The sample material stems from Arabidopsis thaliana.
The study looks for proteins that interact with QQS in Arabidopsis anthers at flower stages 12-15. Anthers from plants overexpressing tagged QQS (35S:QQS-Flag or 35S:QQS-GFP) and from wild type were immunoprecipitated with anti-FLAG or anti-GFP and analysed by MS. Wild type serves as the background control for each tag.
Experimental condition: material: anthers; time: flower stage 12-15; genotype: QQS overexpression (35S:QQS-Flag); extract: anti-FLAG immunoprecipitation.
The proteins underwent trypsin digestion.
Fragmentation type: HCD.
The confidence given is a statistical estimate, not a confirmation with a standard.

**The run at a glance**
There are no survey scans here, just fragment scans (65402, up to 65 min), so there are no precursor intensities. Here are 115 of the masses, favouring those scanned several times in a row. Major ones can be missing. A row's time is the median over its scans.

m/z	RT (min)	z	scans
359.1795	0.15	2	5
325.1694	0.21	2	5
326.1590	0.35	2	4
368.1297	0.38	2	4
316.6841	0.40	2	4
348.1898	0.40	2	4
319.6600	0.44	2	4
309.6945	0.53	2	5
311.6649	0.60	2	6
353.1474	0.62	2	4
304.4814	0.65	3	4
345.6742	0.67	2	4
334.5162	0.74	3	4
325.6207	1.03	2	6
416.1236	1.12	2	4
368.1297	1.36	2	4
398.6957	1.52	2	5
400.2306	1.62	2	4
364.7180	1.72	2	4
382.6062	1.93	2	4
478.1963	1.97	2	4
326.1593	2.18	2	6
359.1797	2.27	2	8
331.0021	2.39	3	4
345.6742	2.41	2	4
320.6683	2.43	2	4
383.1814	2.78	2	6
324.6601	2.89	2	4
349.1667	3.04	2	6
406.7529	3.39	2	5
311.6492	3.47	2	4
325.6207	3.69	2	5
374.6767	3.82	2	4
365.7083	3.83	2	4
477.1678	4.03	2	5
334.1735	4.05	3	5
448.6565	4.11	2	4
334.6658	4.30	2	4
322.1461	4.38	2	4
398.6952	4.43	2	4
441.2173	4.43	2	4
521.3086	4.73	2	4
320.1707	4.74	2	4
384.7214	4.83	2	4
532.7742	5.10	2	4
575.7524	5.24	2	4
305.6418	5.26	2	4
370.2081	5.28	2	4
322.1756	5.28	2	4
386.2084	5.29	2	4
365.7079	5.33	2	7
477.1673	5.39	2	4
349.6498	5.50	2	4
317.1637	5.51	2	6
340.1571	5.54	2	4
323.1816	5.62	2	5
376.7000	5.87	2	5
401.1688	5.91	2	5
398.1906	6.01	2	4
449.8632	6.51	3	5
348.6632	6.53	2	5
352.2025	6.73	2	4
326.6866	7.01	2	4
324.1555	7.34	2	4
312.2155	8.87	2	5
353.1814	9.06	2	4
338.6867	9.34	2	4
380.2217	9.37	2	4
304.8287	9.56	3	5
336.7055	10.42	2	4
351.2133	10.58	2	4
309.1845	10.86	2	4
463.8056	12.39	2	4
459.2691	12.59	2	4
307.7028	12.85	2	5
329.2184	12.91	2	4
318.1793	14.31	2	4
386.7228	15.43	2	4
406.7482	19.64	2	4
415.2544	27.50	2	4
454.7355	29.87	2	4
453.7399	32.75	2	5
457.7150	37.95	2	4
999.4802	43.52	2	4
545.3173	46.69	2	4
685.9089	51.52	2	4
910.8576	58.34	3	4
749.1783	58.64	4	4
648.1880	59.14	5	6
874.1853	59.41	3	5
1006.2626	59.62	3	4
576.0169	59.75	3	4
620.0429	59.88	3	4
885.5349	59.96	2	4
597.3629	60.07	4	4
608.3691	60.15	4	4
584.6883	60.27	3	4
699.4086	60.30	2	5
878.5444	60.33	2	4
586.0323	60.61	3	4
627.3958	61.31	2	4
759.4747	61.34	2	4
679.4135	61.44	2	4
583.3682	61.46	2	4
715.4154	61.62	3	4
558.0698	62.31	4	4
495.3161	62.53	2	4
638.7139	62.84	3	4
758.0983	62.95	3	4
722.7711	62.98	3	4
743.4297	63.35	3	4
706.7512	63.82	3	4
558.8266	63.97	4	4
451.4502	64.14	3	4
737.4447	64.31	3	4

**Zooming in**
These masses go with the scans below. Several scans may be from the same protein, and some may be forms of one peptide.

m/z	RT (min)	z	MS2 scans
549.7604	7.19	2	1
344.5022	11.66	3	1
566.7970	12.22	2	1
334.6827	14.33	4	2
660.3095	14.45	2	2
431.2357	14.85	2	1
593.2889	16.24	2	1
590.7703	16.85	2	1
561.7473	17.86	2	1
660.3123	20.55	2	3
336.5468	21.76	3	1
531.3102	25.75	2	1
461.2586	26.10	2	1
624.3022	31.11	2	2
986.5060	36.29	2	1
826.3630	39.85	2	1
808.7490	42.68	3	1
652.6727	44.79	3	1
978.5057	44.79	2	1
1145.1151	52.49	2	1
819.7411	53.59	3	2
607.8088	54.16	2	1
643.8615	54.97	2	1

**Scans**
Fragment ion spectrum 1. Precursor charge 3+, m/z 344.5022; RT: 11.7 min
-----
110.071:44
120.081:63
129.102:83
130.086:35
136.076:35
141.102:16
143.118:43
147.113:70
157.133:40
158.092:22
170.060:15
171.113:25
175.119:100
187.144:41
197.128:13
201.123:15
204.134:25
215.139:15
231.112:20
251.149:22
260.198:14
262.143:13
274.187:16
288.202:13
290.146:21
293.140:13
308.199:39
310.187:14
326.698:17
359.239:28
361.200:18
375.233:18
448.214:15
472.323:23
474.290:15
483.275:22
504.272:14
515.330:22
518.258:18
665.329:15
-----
Assigned peaks: [(175.119, "y1 +R"), (448.214, "y4 +SGE"), (293.140, "y5^2+ +H"), (158.092, "y1-NH3"), (157.133, "a2"), (110.071, "imm. H"), (120.081, "imm. F")]
Leading candidate: ALFDHSGER, high
Source protein: Translation initiation factor IF-2, chloroplastic (At1g17220, Q9SHI1)

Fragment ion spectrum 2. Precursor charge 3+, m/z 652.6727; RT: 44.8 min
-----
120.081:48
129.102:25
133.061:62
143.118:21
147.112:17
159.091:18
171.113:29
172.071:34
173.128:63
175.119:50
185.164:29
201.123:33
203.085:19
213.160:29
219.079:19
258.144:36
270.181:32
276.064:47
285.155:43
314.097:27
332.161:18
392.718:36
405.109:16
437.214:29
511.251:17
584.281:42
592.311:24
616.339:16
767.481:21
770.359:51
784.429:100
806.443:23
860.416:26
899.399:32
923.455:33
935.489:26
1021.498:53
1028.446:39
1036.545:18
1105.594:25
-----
Assigned peaks: [(175.119, "y1 +R"), (616.339, "y5"), (784.429, "y7 +PA"), (392.718, "y7^2+"), (213.160, "b2 +VL"), (185.164, "a2")]
Leading candidate: VLVTGTGPMGC[+57.0215]VPAELAQR, low
Source protein: GDSL esterase/lipase At5g33370 (At5g33370, Q8LB81), if the peptide is right
Probably co-isolated: DC[+57.0215]EEWFFDR/2 at m/z 652.26, with b2 276.064, b3 405.109, y3 437.214, y4 584.281, y5 770.359, y6 899.399, y7 1028.446

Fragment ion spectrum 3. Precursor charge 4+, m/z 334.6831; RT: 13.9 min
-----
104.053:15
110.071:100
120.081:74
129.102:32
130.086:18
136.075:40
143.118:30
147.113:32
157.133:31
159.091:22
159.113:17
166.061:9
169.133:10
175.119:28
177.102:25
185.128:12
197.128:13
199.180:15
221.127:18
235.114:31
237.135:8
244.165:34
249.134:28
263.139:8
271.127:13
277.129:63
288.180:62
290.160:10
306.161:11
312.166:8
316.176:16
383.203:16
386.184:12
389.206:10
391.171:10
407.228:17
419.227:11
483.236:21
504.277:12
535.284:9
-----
Assigned peaks: [(175.119, "y1 +R"), (504.277, "y4 +TLD"), (389.206, "y10^3+"), (312.166, "y5-H2O^2+"), (143.118, "a2"), (110.071, "imm. H")]
Leading candidate: GIRPDGVHTLDR, high
Source protein: Translation initiation factor IF-2, chloroplastic (At1g17220, Q9SHI1)

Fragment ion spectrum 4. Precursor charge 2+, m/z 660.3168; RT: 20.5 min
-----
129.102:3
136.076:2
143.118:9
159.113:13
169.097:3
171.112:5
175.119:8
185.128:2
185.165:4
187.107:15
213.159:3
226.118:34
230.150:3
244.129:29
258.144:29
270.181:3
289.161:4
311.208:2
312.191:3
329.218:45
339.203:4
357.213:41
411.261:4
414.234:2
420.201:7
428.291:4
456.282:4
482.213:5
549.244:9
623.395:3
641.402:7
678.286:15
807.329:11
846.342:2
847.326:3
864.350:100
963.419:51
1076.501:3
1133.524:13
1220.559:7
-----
Assigned peaks: [(175.119, "y1 +R"), (289.161, "y2 +N"), (420.201, "y3 +M"), (549.244, "y4 +E"), (678.286, "y5 +E"), (807.329, "y6 +E"), (864.350, "y7 +G"), (963.419, "y8 +V"), (482.213, "y8^2+"), (1076.501, "y9 +L"), (1133.524, "y10 +G"), (1220.559, "y11 +S"), (187.107, "b2 +VS"), (244.129, "b3 +G"), (357.213, "b4 +L"), (456.282, "b5 +V"), (846.342, "y7-H2O"), (847.326, "y7-NH3"), (169.097, "b2-H2O"), (226.118, "b3-H2O"), (339.203, "b4-H2O"), (159.113, "a2"), (329.218, "a4"), (143.118, "GL-CO internal"), (171.112, "GL internal"), (185.165, "LV-CO internal"), (213.159, "LV internal"), (258.144, "SGL internal"), (270.181, "GLV internal")]
Leading candidate: VSGLVGEEEMNR, very high
Source protein: GDSL esterase/lipase At5g33370 (At5g33370, Q8LB81)

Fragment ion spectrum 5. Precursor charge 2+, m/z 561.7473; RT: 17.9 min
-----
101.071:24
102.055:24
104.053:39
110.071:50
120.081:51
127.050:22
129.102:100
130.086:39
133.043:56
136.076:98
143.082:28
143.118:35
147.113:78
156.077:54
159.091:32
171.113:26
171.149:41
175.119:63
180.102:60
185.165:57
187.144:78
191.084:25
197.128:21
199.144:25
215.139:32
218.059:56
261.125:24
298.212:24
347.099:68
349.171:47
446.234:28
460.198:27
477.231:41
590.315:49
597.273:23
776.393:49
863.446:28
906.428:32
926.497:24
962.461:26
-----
Assigned peaks: [(147.113, "y1 +K"), (349.171, "y3 +SD"), (477.231, "y4 +Q"), (590.315, "y5 +L"), (776.393, "y6 +W"), (962.461, "y8 +GE"), (218.059, "b2 +C[+57.0215]G"), (347.099, "b3 +E"), (129.102, "y1-H2O"), (130.086, "y1-NH3"), (460.198, "y4-NH3"), (133.043, "a1"), (101.071, "imm. Q"), (102.055, "imm. E"), (159.091, "imm. W")]
Leading candidate: C[+57.0215]GEWLQSDK, very high
Source protein: Uncharacterized protein At1g03900 (At1g03900, Q681Q7)

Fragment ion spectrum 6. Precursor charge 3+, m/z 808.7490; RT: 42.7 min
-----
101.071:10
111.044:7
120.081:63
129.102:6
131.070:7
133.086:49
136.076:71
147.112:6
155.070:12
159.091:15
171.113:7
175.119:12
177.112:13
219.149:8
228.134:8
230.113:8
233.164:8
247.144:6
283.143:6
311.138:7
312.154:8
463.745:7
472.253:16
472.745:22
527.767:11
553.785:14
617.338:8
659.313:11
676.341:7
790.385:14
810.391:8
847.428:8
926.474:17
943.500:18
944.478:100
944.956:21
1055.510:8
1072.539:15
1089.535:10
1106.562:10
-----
Assigned peaks: [(175.119, "y1 +R"), (617.338, "y5"), (847.428, "y7 +TE"), (944.478, "y8 +P"), (472.745, "y8^2+"), (1072.539, "y9 +Q"), (676.341, "b6"), (943.500, "b9 +PAV"), (472.253, "b9^2+"), (1106.562, "b10 +Y"), (553.785, "b10^2+"), (1055.510, "y9-NH3"), (527.767, "y9-H2O^2+"), (659.313, "b6-NH3"), (926.474, "b9-NH3"), (463.745, "b9-NH3^2+"), (1089.535, "b10-NH3"), (101.071, "a1"), (171.113, "AV internal"), (219.149, "FV-CO internal"), (228.134, "VQ internal"), (247.144, "FV internal"), (283.143, "YF-CO internal"), (311.138, "YF internal"), (312.154, "DVP internal"), (120.081, "imm. F"), (136.076, "imm. Y")]
Leading candidate: QPVHDVPAVYFVQPTESNLQR, high
Source protein: SEC1 family transport protein SLY1 (SLY1, Q9SL48)

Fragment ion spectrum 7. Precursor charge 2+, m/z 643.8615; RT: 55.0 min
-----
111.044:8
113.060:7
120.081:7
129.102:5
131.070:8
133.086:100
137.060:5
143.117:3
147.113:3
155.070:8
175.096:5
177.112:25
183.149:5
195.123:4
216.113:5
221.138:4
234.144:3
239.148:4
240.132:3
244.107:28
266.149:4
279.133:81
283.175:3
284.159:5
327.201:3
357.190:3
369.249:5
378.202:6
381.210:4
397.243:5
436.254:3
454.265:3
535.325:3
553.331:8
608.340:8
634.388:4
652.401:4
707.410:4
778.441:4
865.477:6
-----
Assigned peaks: [(279.133, "y2 +PY"), (378.202, "y3 +V"), (244.107, "b2 +GW"), (357.190, "b3 +L"), (216.113, "a2"), (266.149, "PSV-H2O internal"), (284.159, "PSV internal"), (369.249, "VIGV internal"), (397.243, "LPSV internal"), (454.265, "PSVIG internal"), (553.331, "PSVIGV internal")]
Leading candidate: GWLPSVIGVVPY, very low
Source protein: Mitochondrial adenine nucleotide transporter ADNT1 (ADNT1, O04619), if the peptide is right

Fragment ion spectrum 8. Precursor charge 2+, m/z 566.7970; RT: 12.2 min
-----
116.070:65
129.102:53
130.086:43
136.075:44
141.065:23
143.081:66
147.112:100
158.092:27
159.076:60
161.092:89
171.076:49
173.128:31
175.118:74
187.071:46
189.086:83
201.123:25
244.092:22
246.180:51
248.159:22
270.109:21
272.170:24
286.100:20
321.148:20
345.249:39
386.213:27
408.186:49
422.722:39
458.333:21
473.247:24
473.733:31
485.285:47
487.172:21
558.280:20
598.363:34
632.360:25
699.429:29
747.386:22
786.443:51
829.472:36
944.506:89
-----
Assigned peaks: [(147.112, "y1 +K"), (246.180, "y2 +V"), (345.249, "y3 +V"), (458.333, "y4 +I"), (829.472, "y7 +DQQ"), (944.506, "y8 +D"), (189.086, "b2 +ST"), (129.102, "y1-H2O"), (130.086, "y1-NH3"), (171.076, "b2-H2O"), (286.100, "b3-H2O"), (161.092, "a2"), (558.280, "p-NH3^2+")]
Leading candidate: STDDQQIVVK, very high
Source protein: Replication protein A 14 kDa subunit B (RPA3B, Q6NLG7)
Probably co-isolated: GEGTSTIVNPR/2 at m/z 565.79, with y1 175.118, b2 187.071, b3 244.092, y2 272.170, y3 386.213, y4 485.285, y5 598.363, y7 786.443

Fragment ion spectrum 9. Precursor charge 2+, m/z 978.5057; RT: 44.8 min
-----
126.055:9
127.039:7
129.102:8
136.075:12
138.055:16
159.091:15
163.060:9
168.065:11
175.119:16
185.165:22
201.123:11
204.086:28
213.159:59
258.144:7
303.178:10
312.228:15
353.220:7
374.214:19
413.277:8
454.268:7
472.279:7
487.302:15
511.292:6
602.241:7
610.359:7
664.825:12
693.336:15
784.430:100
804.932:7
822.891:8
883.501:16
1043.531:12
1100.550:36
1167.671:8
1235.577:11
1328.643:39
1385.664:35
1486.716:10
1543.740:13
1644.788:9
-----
Assigned peaks: [(175.119, "y1 +R"), (303.178, "y2 +Q"), (374.214, "y3 +A"), (487.302, "y4 +L"), (784.430, "y7 +PAE"), (883.501, "y8 +V"), (1043.531, "y9 +C[+57.0215]"), (1100.550, "y10 +G"), (1328.643, "y12 +PM"), (664.825, "y12^2+"), (1385.664, "y13 +G"), (693.336, "y13^2+"), (1486.716, "y14 +T"), (1543.740, "y15 +G"), (1644.788, "y16 +T"), (822.891, "y16^2+"), (213.159, "b2 +VL"), (312.228, "b3 +V"), (413.277, "b4 +T"), (610.359, "b7-H2O"), (185.165, "a2"), (201.123, "VT internal"), (258.144, "VTG internal")]
Leading candidate: VLVTGTGPMGC[+57.0215]VPAELAQR, very high
Source protein: GDSL esterase/lipase At5g33370 (At5g33370, Q8LB81)

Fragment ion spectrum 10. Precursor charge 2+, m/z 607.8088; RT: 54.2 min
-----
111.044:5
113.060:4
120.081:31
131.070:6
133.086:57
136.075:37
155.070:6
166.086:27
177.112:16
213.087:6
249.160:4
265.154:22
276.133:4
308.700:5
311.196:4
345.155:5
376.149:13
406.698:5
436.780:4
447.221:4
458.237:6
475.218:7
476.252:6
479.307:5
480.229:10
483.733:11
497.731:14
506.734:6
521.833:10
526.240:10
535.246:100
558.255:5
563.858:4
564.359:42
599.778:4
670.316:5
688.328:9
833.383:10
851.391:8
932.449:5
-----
Assigned peaks: [(166.086, "y1 +F"), (265.154, "y2 +V"), (276.133, "b2 +QF"), (476.252, "b4 +SL"), (688.328, "b6 +PD"), (851.391, "b7 +Y"), (345.155, "b3-H2O"), (458.237, "b4-H2O"), (670.316, "b6-H2O"), (833.383, "b7-H2O"), (932.449, "b8-H2O"), (376.149, "PDY internal"), (475.218, "PDYV internal"), (120.081, "imm. F"), (136.075, "imm. Y")]
Leading candidate: QFSLPDYVVF, very high
Source protein: GDSL esterase/lipase At5g33370 (At5g33370, Q8LB81)

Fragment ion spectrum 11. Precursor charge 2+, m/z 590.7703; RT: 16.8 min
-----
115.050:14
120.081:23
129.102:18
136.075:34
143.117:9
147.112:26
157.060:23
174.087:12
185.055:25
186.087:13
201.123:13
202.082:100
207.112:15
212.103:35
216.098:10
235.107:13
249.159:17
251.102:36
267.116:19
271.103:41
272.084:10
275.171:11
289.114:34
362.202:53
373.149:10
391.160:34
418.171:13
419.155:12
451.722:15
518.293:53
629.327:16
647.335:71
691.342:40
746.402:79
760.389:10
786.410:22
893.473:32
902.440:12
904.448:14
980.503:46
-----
Assigned peaks: [(147.112, "y1 +K"), (691.342, "y6"), (902.440, "y8 +PN"), (451.722, "y8^2+"), (129.102, "y1-H2O"), (251.102, "a2"), (136.075, "imm. Y")]
Leading candidate: DYPNPSISC[+57.0215]K, high
Source protein: Universal stress protein A-like protein (At3g01520, Q8LGG8)
Probably co-isolated: SNSFVEGVSQK/2 at m/z 591.29, with b2 202.082, y2 275.171, b3 289.114, y3 362.202, y5 518.293, y6 647.335, y7 746.402, y8 893.473, y9 980.503

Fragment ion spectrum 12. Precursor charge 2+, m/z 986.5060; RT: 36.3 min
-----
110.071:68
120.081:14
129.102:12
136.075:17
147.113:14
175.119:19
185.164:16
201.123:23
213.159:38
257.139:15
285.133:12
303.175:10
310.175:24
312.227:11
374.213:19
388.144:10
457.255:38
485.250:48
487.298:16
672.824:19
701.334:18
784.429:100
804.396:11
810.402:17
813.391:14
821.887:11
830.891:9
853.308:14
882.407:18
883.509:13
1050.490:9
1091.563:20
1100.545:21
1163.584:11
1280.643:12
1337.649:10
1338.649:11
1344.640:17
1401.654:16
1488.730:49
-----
Compared with scan 9, this peptide measures about 16.00 Da heavier. Recurring here: that scan's b2, b3, y1, y2, y3, y4, y7 and y10. Shifted by that mass, divided by the ion's charge: that scan's y12 to 1344.640, y12^2+ to 672.824, y13 to 1401.654, y13^2+ to 701.334, y16^2+ to 830.891.
Assigned peaks: [(175.119, "y1 +R"), (303.175, "y2 +Q"), (374.213, "y3 +A"), (487.298, "y4 +L"), (784.429, "y7 +PAE"), (1100.545, "y10 +GC[+57.0215]V"), (1344.640, "y12 +PM[+15.9949]"), (672.824, "y12^2+"), (1401.654, "y13 +G"), (701.334, "y13^2+"), (830.891, "y16^2+ +TGT"), (213.159, "b2 +VL"), (312.227, "b3 +V"), (1280.643, "y12-CH4SO"), (821.887, "y16-H2O^2+"), (1338.649, "b14-H2O"), (185.164, "a2"), (201.123, "VT internal")]
Leading candidate: VLVTGTGPM[+15.9949]GC[+57.0215]VPAELAQR, very high
Source protein: GDSL esterase/lipase At5g33370 (At5g33370, Q8LB81)

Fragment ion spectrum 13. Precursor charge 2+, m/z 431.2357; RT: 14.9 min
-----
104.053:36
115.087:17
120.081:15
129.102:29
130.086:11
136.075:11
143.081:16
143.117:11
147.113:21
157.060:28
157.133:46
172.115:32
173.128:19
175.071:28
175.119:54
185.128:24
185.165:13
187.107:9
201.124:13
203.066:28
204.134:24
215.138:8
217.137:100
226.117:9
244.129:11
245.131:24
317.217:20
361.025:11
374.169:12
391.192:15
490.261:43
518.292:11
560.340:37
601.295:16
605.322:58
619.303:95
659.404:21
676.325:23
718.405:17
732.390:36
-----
Assigned peaks: [(147.113, "y1 +K"), (204.134, "y2 +G"), (317.217, "y3 +I"), (560.340, "y6 +GSV"), (659.404, "y7 +V"), (203.066, "b2 +SD"), (129.102, "y1-H2O"), (130.086, "y1-NH3"), (187.107, "y2-NH3"), (175.071, "a2")]
Leading candidate: SDVGSVIGK, very high
Source protein: Replication protein A 14 kDa subunit B (RPA3B, Q6NLG7)

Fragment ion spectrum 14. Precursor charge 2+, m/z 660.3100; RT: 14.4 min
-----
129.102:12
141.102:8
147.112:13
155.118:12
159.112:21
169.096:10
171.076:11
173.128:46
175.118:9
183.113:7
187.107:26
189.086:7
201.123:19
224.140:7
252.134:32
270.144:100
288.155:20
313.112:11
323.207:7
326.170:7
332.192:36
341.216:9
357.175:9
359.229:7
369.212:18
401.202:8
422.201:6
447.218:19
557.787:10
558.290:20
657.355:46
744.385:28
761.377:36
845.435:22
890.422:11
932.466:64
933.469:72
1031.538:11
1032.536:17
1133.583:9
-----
Assigned peaks: [(175.118, "y1 +R"), (761.377, "y7"), (890.422, "y8 +E"), (313.112, "b3-H2O")]
Leading candidate: ENSVEPSLDSSR, high
Source protein: Uncharacterized protein At1g03900 (At1g03900, Q681Q7)

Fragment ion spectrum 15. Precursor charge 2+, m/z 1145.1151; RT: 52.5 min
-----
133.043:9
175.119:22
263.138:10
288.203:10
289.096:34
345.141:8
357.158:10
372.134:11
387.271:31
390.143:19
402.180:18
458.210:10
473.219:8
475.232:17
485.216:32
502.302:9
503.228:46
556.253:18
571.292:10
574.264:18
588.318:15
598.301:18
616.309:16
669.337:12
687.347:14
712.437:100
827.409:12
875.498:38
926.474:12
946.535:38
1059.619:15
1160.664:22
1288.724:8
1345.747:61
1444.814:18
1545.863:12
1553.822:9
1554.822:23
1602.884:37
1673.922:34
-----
Assigned peaks: [(175.119, "y1 +R"), (288.203, "y2 +I"), (387.271, "y3 +V"), (502.302, "y4 +D"), (712.437, "y6 +PL"), (875.498, "y7 +Y"), (946.535, "y8 +A"), (1059.619, "y9 +I"), (1160.664, "y10 +T"), (1288.724, "y11 +Q"), (1345.747, "y12 +G"), (1444.814, "y13 +V"), (1545.863, "y14 +T"), (1602.884, "y15 +G"), (1673.922, "y16 +A"), (503.228, "b5"), (616.309, "b6 +I"), (687.347, "b7 +A"), (357.158, "b3-H2O"), (485.216, "b5-H2O"), (598.301, "b6-H2O"), (669.337, "b7-H2O"), (827.409, "b9-H2O"), (926.474, "b10-H2O"), (475.232, "a5"), (588.318, "a6"), (289.096, "C[+57.0215]GA internal"), (390.143, "TC[+57.0215]GA internal"), (402.180, "C[+57.0215]GAI internal"), (133.043, "imm. C(cam)")]
Leading candidate: LTC[+57.0215]GAIAGTVGQTIAYPLDVIR, very high
Source protein: Mitochondrial adenine nucleotide transporter ADNT1 (ADNT1, O04619)

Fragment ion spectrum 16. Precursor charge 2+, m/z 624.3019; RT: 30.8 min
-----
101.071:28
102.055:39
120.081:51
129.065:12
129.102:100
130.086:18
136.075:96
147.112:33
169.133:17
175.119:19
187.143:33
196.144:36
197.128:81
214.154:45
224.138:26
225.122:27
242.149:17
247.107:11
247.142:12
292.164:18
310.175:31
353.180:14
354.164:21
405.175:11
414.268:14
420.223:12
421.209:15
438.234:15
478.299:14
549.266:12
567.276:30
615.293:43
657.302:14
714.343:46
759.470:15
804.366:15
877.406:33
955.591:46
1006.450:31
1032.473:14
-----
Assigned peaks: [(147.112, "y1 +K"), (310.175, "y2 +Y"), (438.234, "y3 +Q"), (567.276, "y4 +E"), (714.343, "y5 +F"), (877.406, "y6 +Y"), (1006.450, "y7 +E"), (242.149, "b2 +QL"), (129.102, "y1-H2O"), (130.086, "y1-NH3"), (292.164, "y2-H2O"), (420.223, "y3-H2O"), (421.209, "y3-NH3"), (549.266, "y4-H2O"), (224.138, "b2-H2O"), (225.122, "b2-NH3"), (353.180, "b3-H2O"), (354.164, "b3-NH3"), (101.071, "a1"), (214.154, "a2"), (615.293, "p-H2O^2+"), (405.175, "FEQ internal"), (102.055, "imm. E"), (120.081, "imm. F"), (136.075, "imm. Y")]
Leading candidate: QLEYFEQYK, very high
Source protein: GDSL esterase/lipase At5g33370 (At5g33370, Q8LB81)

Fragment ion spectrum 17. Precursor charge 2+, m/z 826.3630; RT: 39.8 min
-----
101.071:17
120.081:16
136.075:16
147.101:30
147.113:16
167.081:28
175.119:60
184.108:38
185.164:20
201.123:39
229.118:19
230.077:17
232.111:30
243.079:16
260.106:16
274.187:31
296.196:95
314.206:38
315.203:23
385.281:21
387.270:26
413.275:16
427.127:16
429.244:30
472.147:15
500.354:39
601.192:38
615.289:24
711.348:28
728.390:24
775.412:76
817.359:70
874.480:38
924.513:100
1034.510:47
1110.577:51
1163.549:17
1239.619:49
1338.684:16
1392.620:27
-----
Assigned peaks: [(175.119, "y1 +R"), (274.187, "y2 +V"), (387.270, "y3 +L"), (500.354, "y4 +L"), (775.412, "y6 +C[+57.0215]D"), (874.480, "y7 +V"), (1034.510, "y8 +C[+57.0215]"), (1163.549, "y9 +E"), (1392.620, "y11 +DN"), (260.106, "b2 +QM"), (243.079, "b2-NH3"), (472.147, "b4-NH3"), (601.192, "b5-NH3"), (101.071, "a1"), (232.111, "a2"), (817.359, "p-H2O^2+"), (229.118, "DL internal"), (230.077, "DN internal")]
Leading candidate: QMDNEC[+57.0215]VC[+57.0215]DLLVR, very high
Source protein: Tetratricopeptide repeat (TPR)-like superfamily protein (At3g63095, A8MRN4)
Probably co-isolated: LSLVEGEPVLGENPAK/2 at m/z 826.45, with y1 147.113, b2 201.123, b3 314.206, y3 315.203, b4 413.275, y4 429.244, y7 728.390, y9 924.513, y11 1110.577, y12 1239.619, y13 1338.684

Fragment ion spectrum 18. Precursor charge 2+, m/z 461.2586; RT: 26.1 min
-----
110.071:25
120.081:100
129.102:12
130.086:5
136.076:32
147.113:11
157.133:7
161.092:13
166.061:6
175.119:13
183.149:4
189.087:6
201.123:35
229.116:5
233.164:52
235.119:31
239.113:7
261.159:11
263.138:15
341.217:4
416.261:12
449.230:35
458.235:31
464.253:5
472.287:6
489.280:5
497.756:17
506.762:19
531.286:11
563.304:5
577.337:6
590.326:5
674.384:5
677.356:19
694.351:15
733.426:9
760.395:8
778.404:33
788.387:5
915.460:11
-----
Assigned peaks: [(147.113, "y1 +K"), (464.253, "y4 +SMV"), (577.337, "y5 +L"), (733.426, "y7 +GV"), (189.087, "b2 +TS"), (129.102, "y1-H2O"), (130.086, "y1-NH3"), (161.092, "a2")]
Leading candidate: TSGVLSMVK, high
Source protein: H15 domain-containing protein (C24_LOCUS13037, A0A5S9XER3)

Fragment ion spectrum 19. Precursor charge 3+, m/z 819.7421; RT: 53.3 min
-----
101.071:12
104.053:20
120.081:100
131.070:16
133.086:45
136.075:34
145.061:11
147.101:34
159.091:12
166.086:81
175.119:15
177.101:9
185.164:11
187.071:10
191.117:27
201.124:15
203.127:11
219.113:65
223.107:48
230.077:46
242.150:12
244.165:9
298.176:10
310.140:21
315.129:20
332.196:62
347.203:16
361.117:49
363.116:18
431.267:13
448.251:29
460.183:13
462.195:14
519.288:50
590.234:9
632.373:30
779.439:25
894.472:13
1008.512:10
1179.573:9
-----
Assigned peaks: [(175.119, "y1 +R"), (347.203, "y3 +TA"), (448.251, "y4 +T"), (519.288, "y5 +A"), (632.373, "y6 +L"), (779.439, "y7 +F"), (894.472, "y8 +D"), (1008.512, "y9 +N"), (1179.573, "y11 +GN"), (219.113, "b2 +AF"), (332.196, "b3 +L"), (431.267, "b4 +V"), (191.117, "a2"), (201.124, "SL internal"), (230.077, "DN internal"), (120.081, "imm. F")]
Leading candidate: AFLVFGDSLVDNGNNDFLATTAR, very high
Source protein: GDSL esterase/lipase At5g33370 (At5g33370, Q8LB81)

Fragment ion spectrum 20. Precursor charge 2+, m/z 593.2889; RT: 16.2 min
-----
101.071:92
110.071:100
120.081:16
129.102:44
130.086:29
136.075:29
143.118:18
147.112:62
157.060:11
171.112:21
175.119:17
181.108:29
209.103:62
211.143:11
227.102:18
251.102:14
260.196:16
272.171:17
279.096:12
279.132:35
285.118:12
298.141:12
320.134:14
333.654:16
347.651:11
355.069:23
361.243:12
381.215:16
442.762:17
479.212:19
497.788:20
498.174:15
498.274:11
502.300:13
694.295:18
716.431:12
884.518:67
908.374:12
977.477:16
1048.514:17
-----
Assigned peaks: [(147.112, "y1 +K"), (260.196, "y2 +I"), (361.243, "y3 +T"), (977.477, "y8"), (1048.514, "y9 +A"), (209.103, "b2 +HA"), (498.174, "b4 +EC[+57.0215]"), (694.295, "b6 +PV"), (347.651, "b6^2+"), (129.102, "y1-H2O"), (130.086, "y1-NH3"), (320.134, "b3-H2O"), (908.374, "b8-H2O"), (181.108, "a2"), (110.071, "imm. H")]
Leading candidate: HAEC[+57.0215]PVMTIK, very high
Source protein: Universal stress protein A-like protein (At3g01520, Q8LGG8)

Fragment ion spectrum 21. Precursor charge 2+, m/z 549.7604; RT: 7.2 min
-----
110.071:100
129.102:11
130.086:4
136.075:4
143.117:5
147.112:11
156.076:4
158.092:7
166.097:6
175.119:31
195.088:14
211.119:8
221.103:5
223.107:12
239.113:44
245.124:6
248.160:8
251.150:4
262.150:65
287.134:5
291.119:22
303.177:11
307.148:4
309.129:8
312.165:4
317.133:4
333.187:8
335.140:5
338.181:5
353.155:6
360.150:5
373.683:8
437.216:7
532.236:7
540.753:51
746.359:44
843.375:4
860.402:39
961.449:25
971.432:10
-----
Assigned peaks: [(175.119, "y1 +R"), (262.150, "y2 +S"), (333.187, "y3 +A"), (746.359, "y7"), (373.683, "y7^2+"), (860.402, "y8 +N"), (961.449, "y9 +T"), (239.113, "b2 +HT"), (353.155, "b3 +N"), (158.092, "y1-NH3"), (245.124, "y2-NH3"), (843.375, "y8-NH3"), (221.103, "b2-H2O"), (211.119, "a2"), (540.753, "p-H2O^2+"), (110.071, "imm. H")]
Leading candidate: HTNPC[+57.0215]GVASR, very high
Source protein: hypothetical protein (AT9943_LOCUS8524, A0A7G2EHA6)

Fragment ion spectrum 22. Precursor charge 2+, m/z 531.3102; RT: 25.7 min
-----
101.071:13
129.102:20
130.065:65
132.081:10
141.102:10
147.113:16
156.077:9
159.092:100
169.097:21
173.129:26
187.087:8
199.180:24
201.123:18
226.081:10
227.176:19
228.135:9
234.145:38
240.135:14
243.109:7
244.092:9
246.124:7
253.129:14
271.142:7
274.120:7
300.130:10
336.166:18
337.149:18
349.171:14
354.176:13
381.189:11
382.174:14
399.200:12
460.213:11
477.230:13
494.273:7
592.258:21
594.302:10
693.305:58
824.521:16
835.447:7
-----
Assigned peaks: [(156.077, "y1 +H"), (253.129, "y2 +P"), (594.302, "y5 +VQN"), (835.447, "y7 +LQ"), (227.176, "b2 +IL"), (199.180, "a2"), (101.071, "imm. Q")]
Leading candidate: ILLQVQNPH, moderate
Source protein: Mitochondrial adenine nucleotide transporter ADNT1 (ADNT1, O04619), if the peptide is right

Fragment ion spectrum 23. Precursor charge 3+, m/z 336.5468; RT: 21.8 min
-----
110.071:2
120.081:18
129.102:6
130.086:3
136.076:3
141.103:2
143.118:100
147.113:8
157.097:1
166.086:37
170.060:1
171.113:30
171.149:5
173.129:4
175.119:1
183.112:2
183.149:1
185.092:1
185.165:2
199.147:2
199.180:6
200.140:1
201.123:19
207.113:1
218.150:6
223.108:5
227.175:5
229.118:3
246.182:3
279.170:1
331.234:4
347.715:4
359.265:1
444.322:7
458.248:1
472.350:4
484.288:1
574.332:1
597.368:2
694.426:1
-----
Assigned peaks: [(147.113, "y1 +K"), (246.182, "y2 +V"), (484.288, "y4 +TH"), (597.368, "y5 +L"), (694.426, "y6 +P"), (347.715, "y6^2+"), (227.175, "b2 +IL"), (129.102, "y1-H2O"), (130.086, "y1-NH3"), (199.180, "a2"), (110.071, "imm. H")]
Leading candidate: ILSPLTHVK, high
Source protein: SEC1 family transport protein SLY1 (SLY1, Q9SL48)

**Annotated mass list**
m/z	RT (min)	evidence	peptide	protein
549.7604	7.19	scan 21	HTNPC[+57.0215]GVASR	hypothetical protein (A0A7G2EHA6)
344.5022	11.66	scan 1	ALFDHSGER	At1g17220
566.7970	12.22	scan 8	STDDQQIVVK	RPA3B
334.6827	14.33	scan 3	GIRPDGVHTLDR	At1g17220
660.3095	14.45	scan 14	ENSVEPSLDSSR	At1g03900
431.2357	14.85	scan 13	SDVGSVIGK	RPA3B
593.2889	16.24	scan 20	HAEC[+57.0215]PVMTIK	At3g01520
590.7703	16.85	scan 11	DYPNPSISC[+57.0215]K	At3g01520
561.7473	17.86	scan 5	C[+57.0215]GEWLQSDK	At1g03900
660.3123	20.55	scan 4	VSGLVGEEEMNR	At5g33370
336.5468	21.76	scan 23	ILSPLTHVK	SLY1
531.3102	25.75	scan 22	ILLQVQNPH (uncertain)	ADNT1, if the peptide is right
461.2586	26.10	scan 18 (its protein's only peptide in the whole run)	TSGVLSMVK	H15 domain-containing protein (A0A5S9XER3) (rests on one peptide)
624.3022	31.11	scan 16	QLEYFEQYK	At5g33370
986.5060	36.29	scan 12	VLVTGTGPM[+15.9949]GC[+57.0215]VPAELAQR	At5g33370
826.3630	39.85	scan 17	QMDNEC[+57.0215]VC[+57.0215]DLLVR	Tetratricopeptide repeat (TPR)-like superfamily protein (A8MRN4)
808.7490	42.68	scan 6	QPVHDVPAVYFVQPTESNLQR	SLY1
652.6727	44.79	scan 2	VLVTGTGPMGC[+57.0215]VPAELAQR (uncertain)	At5g33370, if the peptide is right
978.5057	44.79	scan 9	VLVTGTGPMGC[+57.0215]VPAELAQR	At5g33370
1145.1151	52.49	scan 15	LTC[+57.0215]GAIAGTVGQTIAYPLDVIR	ADNT1
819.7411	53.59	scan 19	AFLVFGDSLVDNGNNDFLATTAR	At5g33370
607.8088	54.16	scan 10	QFSLPDYVVF	At5g33370
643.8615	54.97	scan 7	GWLPSVIGVVPY (only a guess)	ADNT1, if the peptide is right

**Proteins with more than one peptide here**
- Scans 1 and 3: 2 peptides of Translation initiation factor IF-2, chloroplastic (At1g17220, Q9SHI1). These scans cover residues 446-457 and 722-730 of its 1026 residues.
- Scans 4, 9, 10, 12, 16 and 19: 5 peptides of GDSL esterase/lipase At5g33370 (At5g33370, Q8LB81). These scans cover residues 30-52, 133-141, 144-155, 186-195 and 215-233 of its 366 residues. Scan 2 may belong here too.
- Scans 5 and 14: 2 peptides of Uncharacterized protein At1g03900 (At1g03900, Q681Q7). These scans cover residues 38-46 and 85-96 of its 272 residues.
- Scans 6 and 23: 2 peptides of SEC1 family transport protein SLY1 (SLY1, Q9SL48). These scans cover residues 46-54 and 72-92 of its 627 residues.
- Scans 8 and 13: 2 peptides of Replication protein A 14 kDa subunit B (RPA3B, Q6NLG7). These scans cover residues 32-50 of its 106 residues.
- Scans 11 and 20: 2 peptides of Universal stress protein A-like protein (At3g01520, Q8LGG8). These scans cover residues 19-28 and 153-162 of its 175 residues.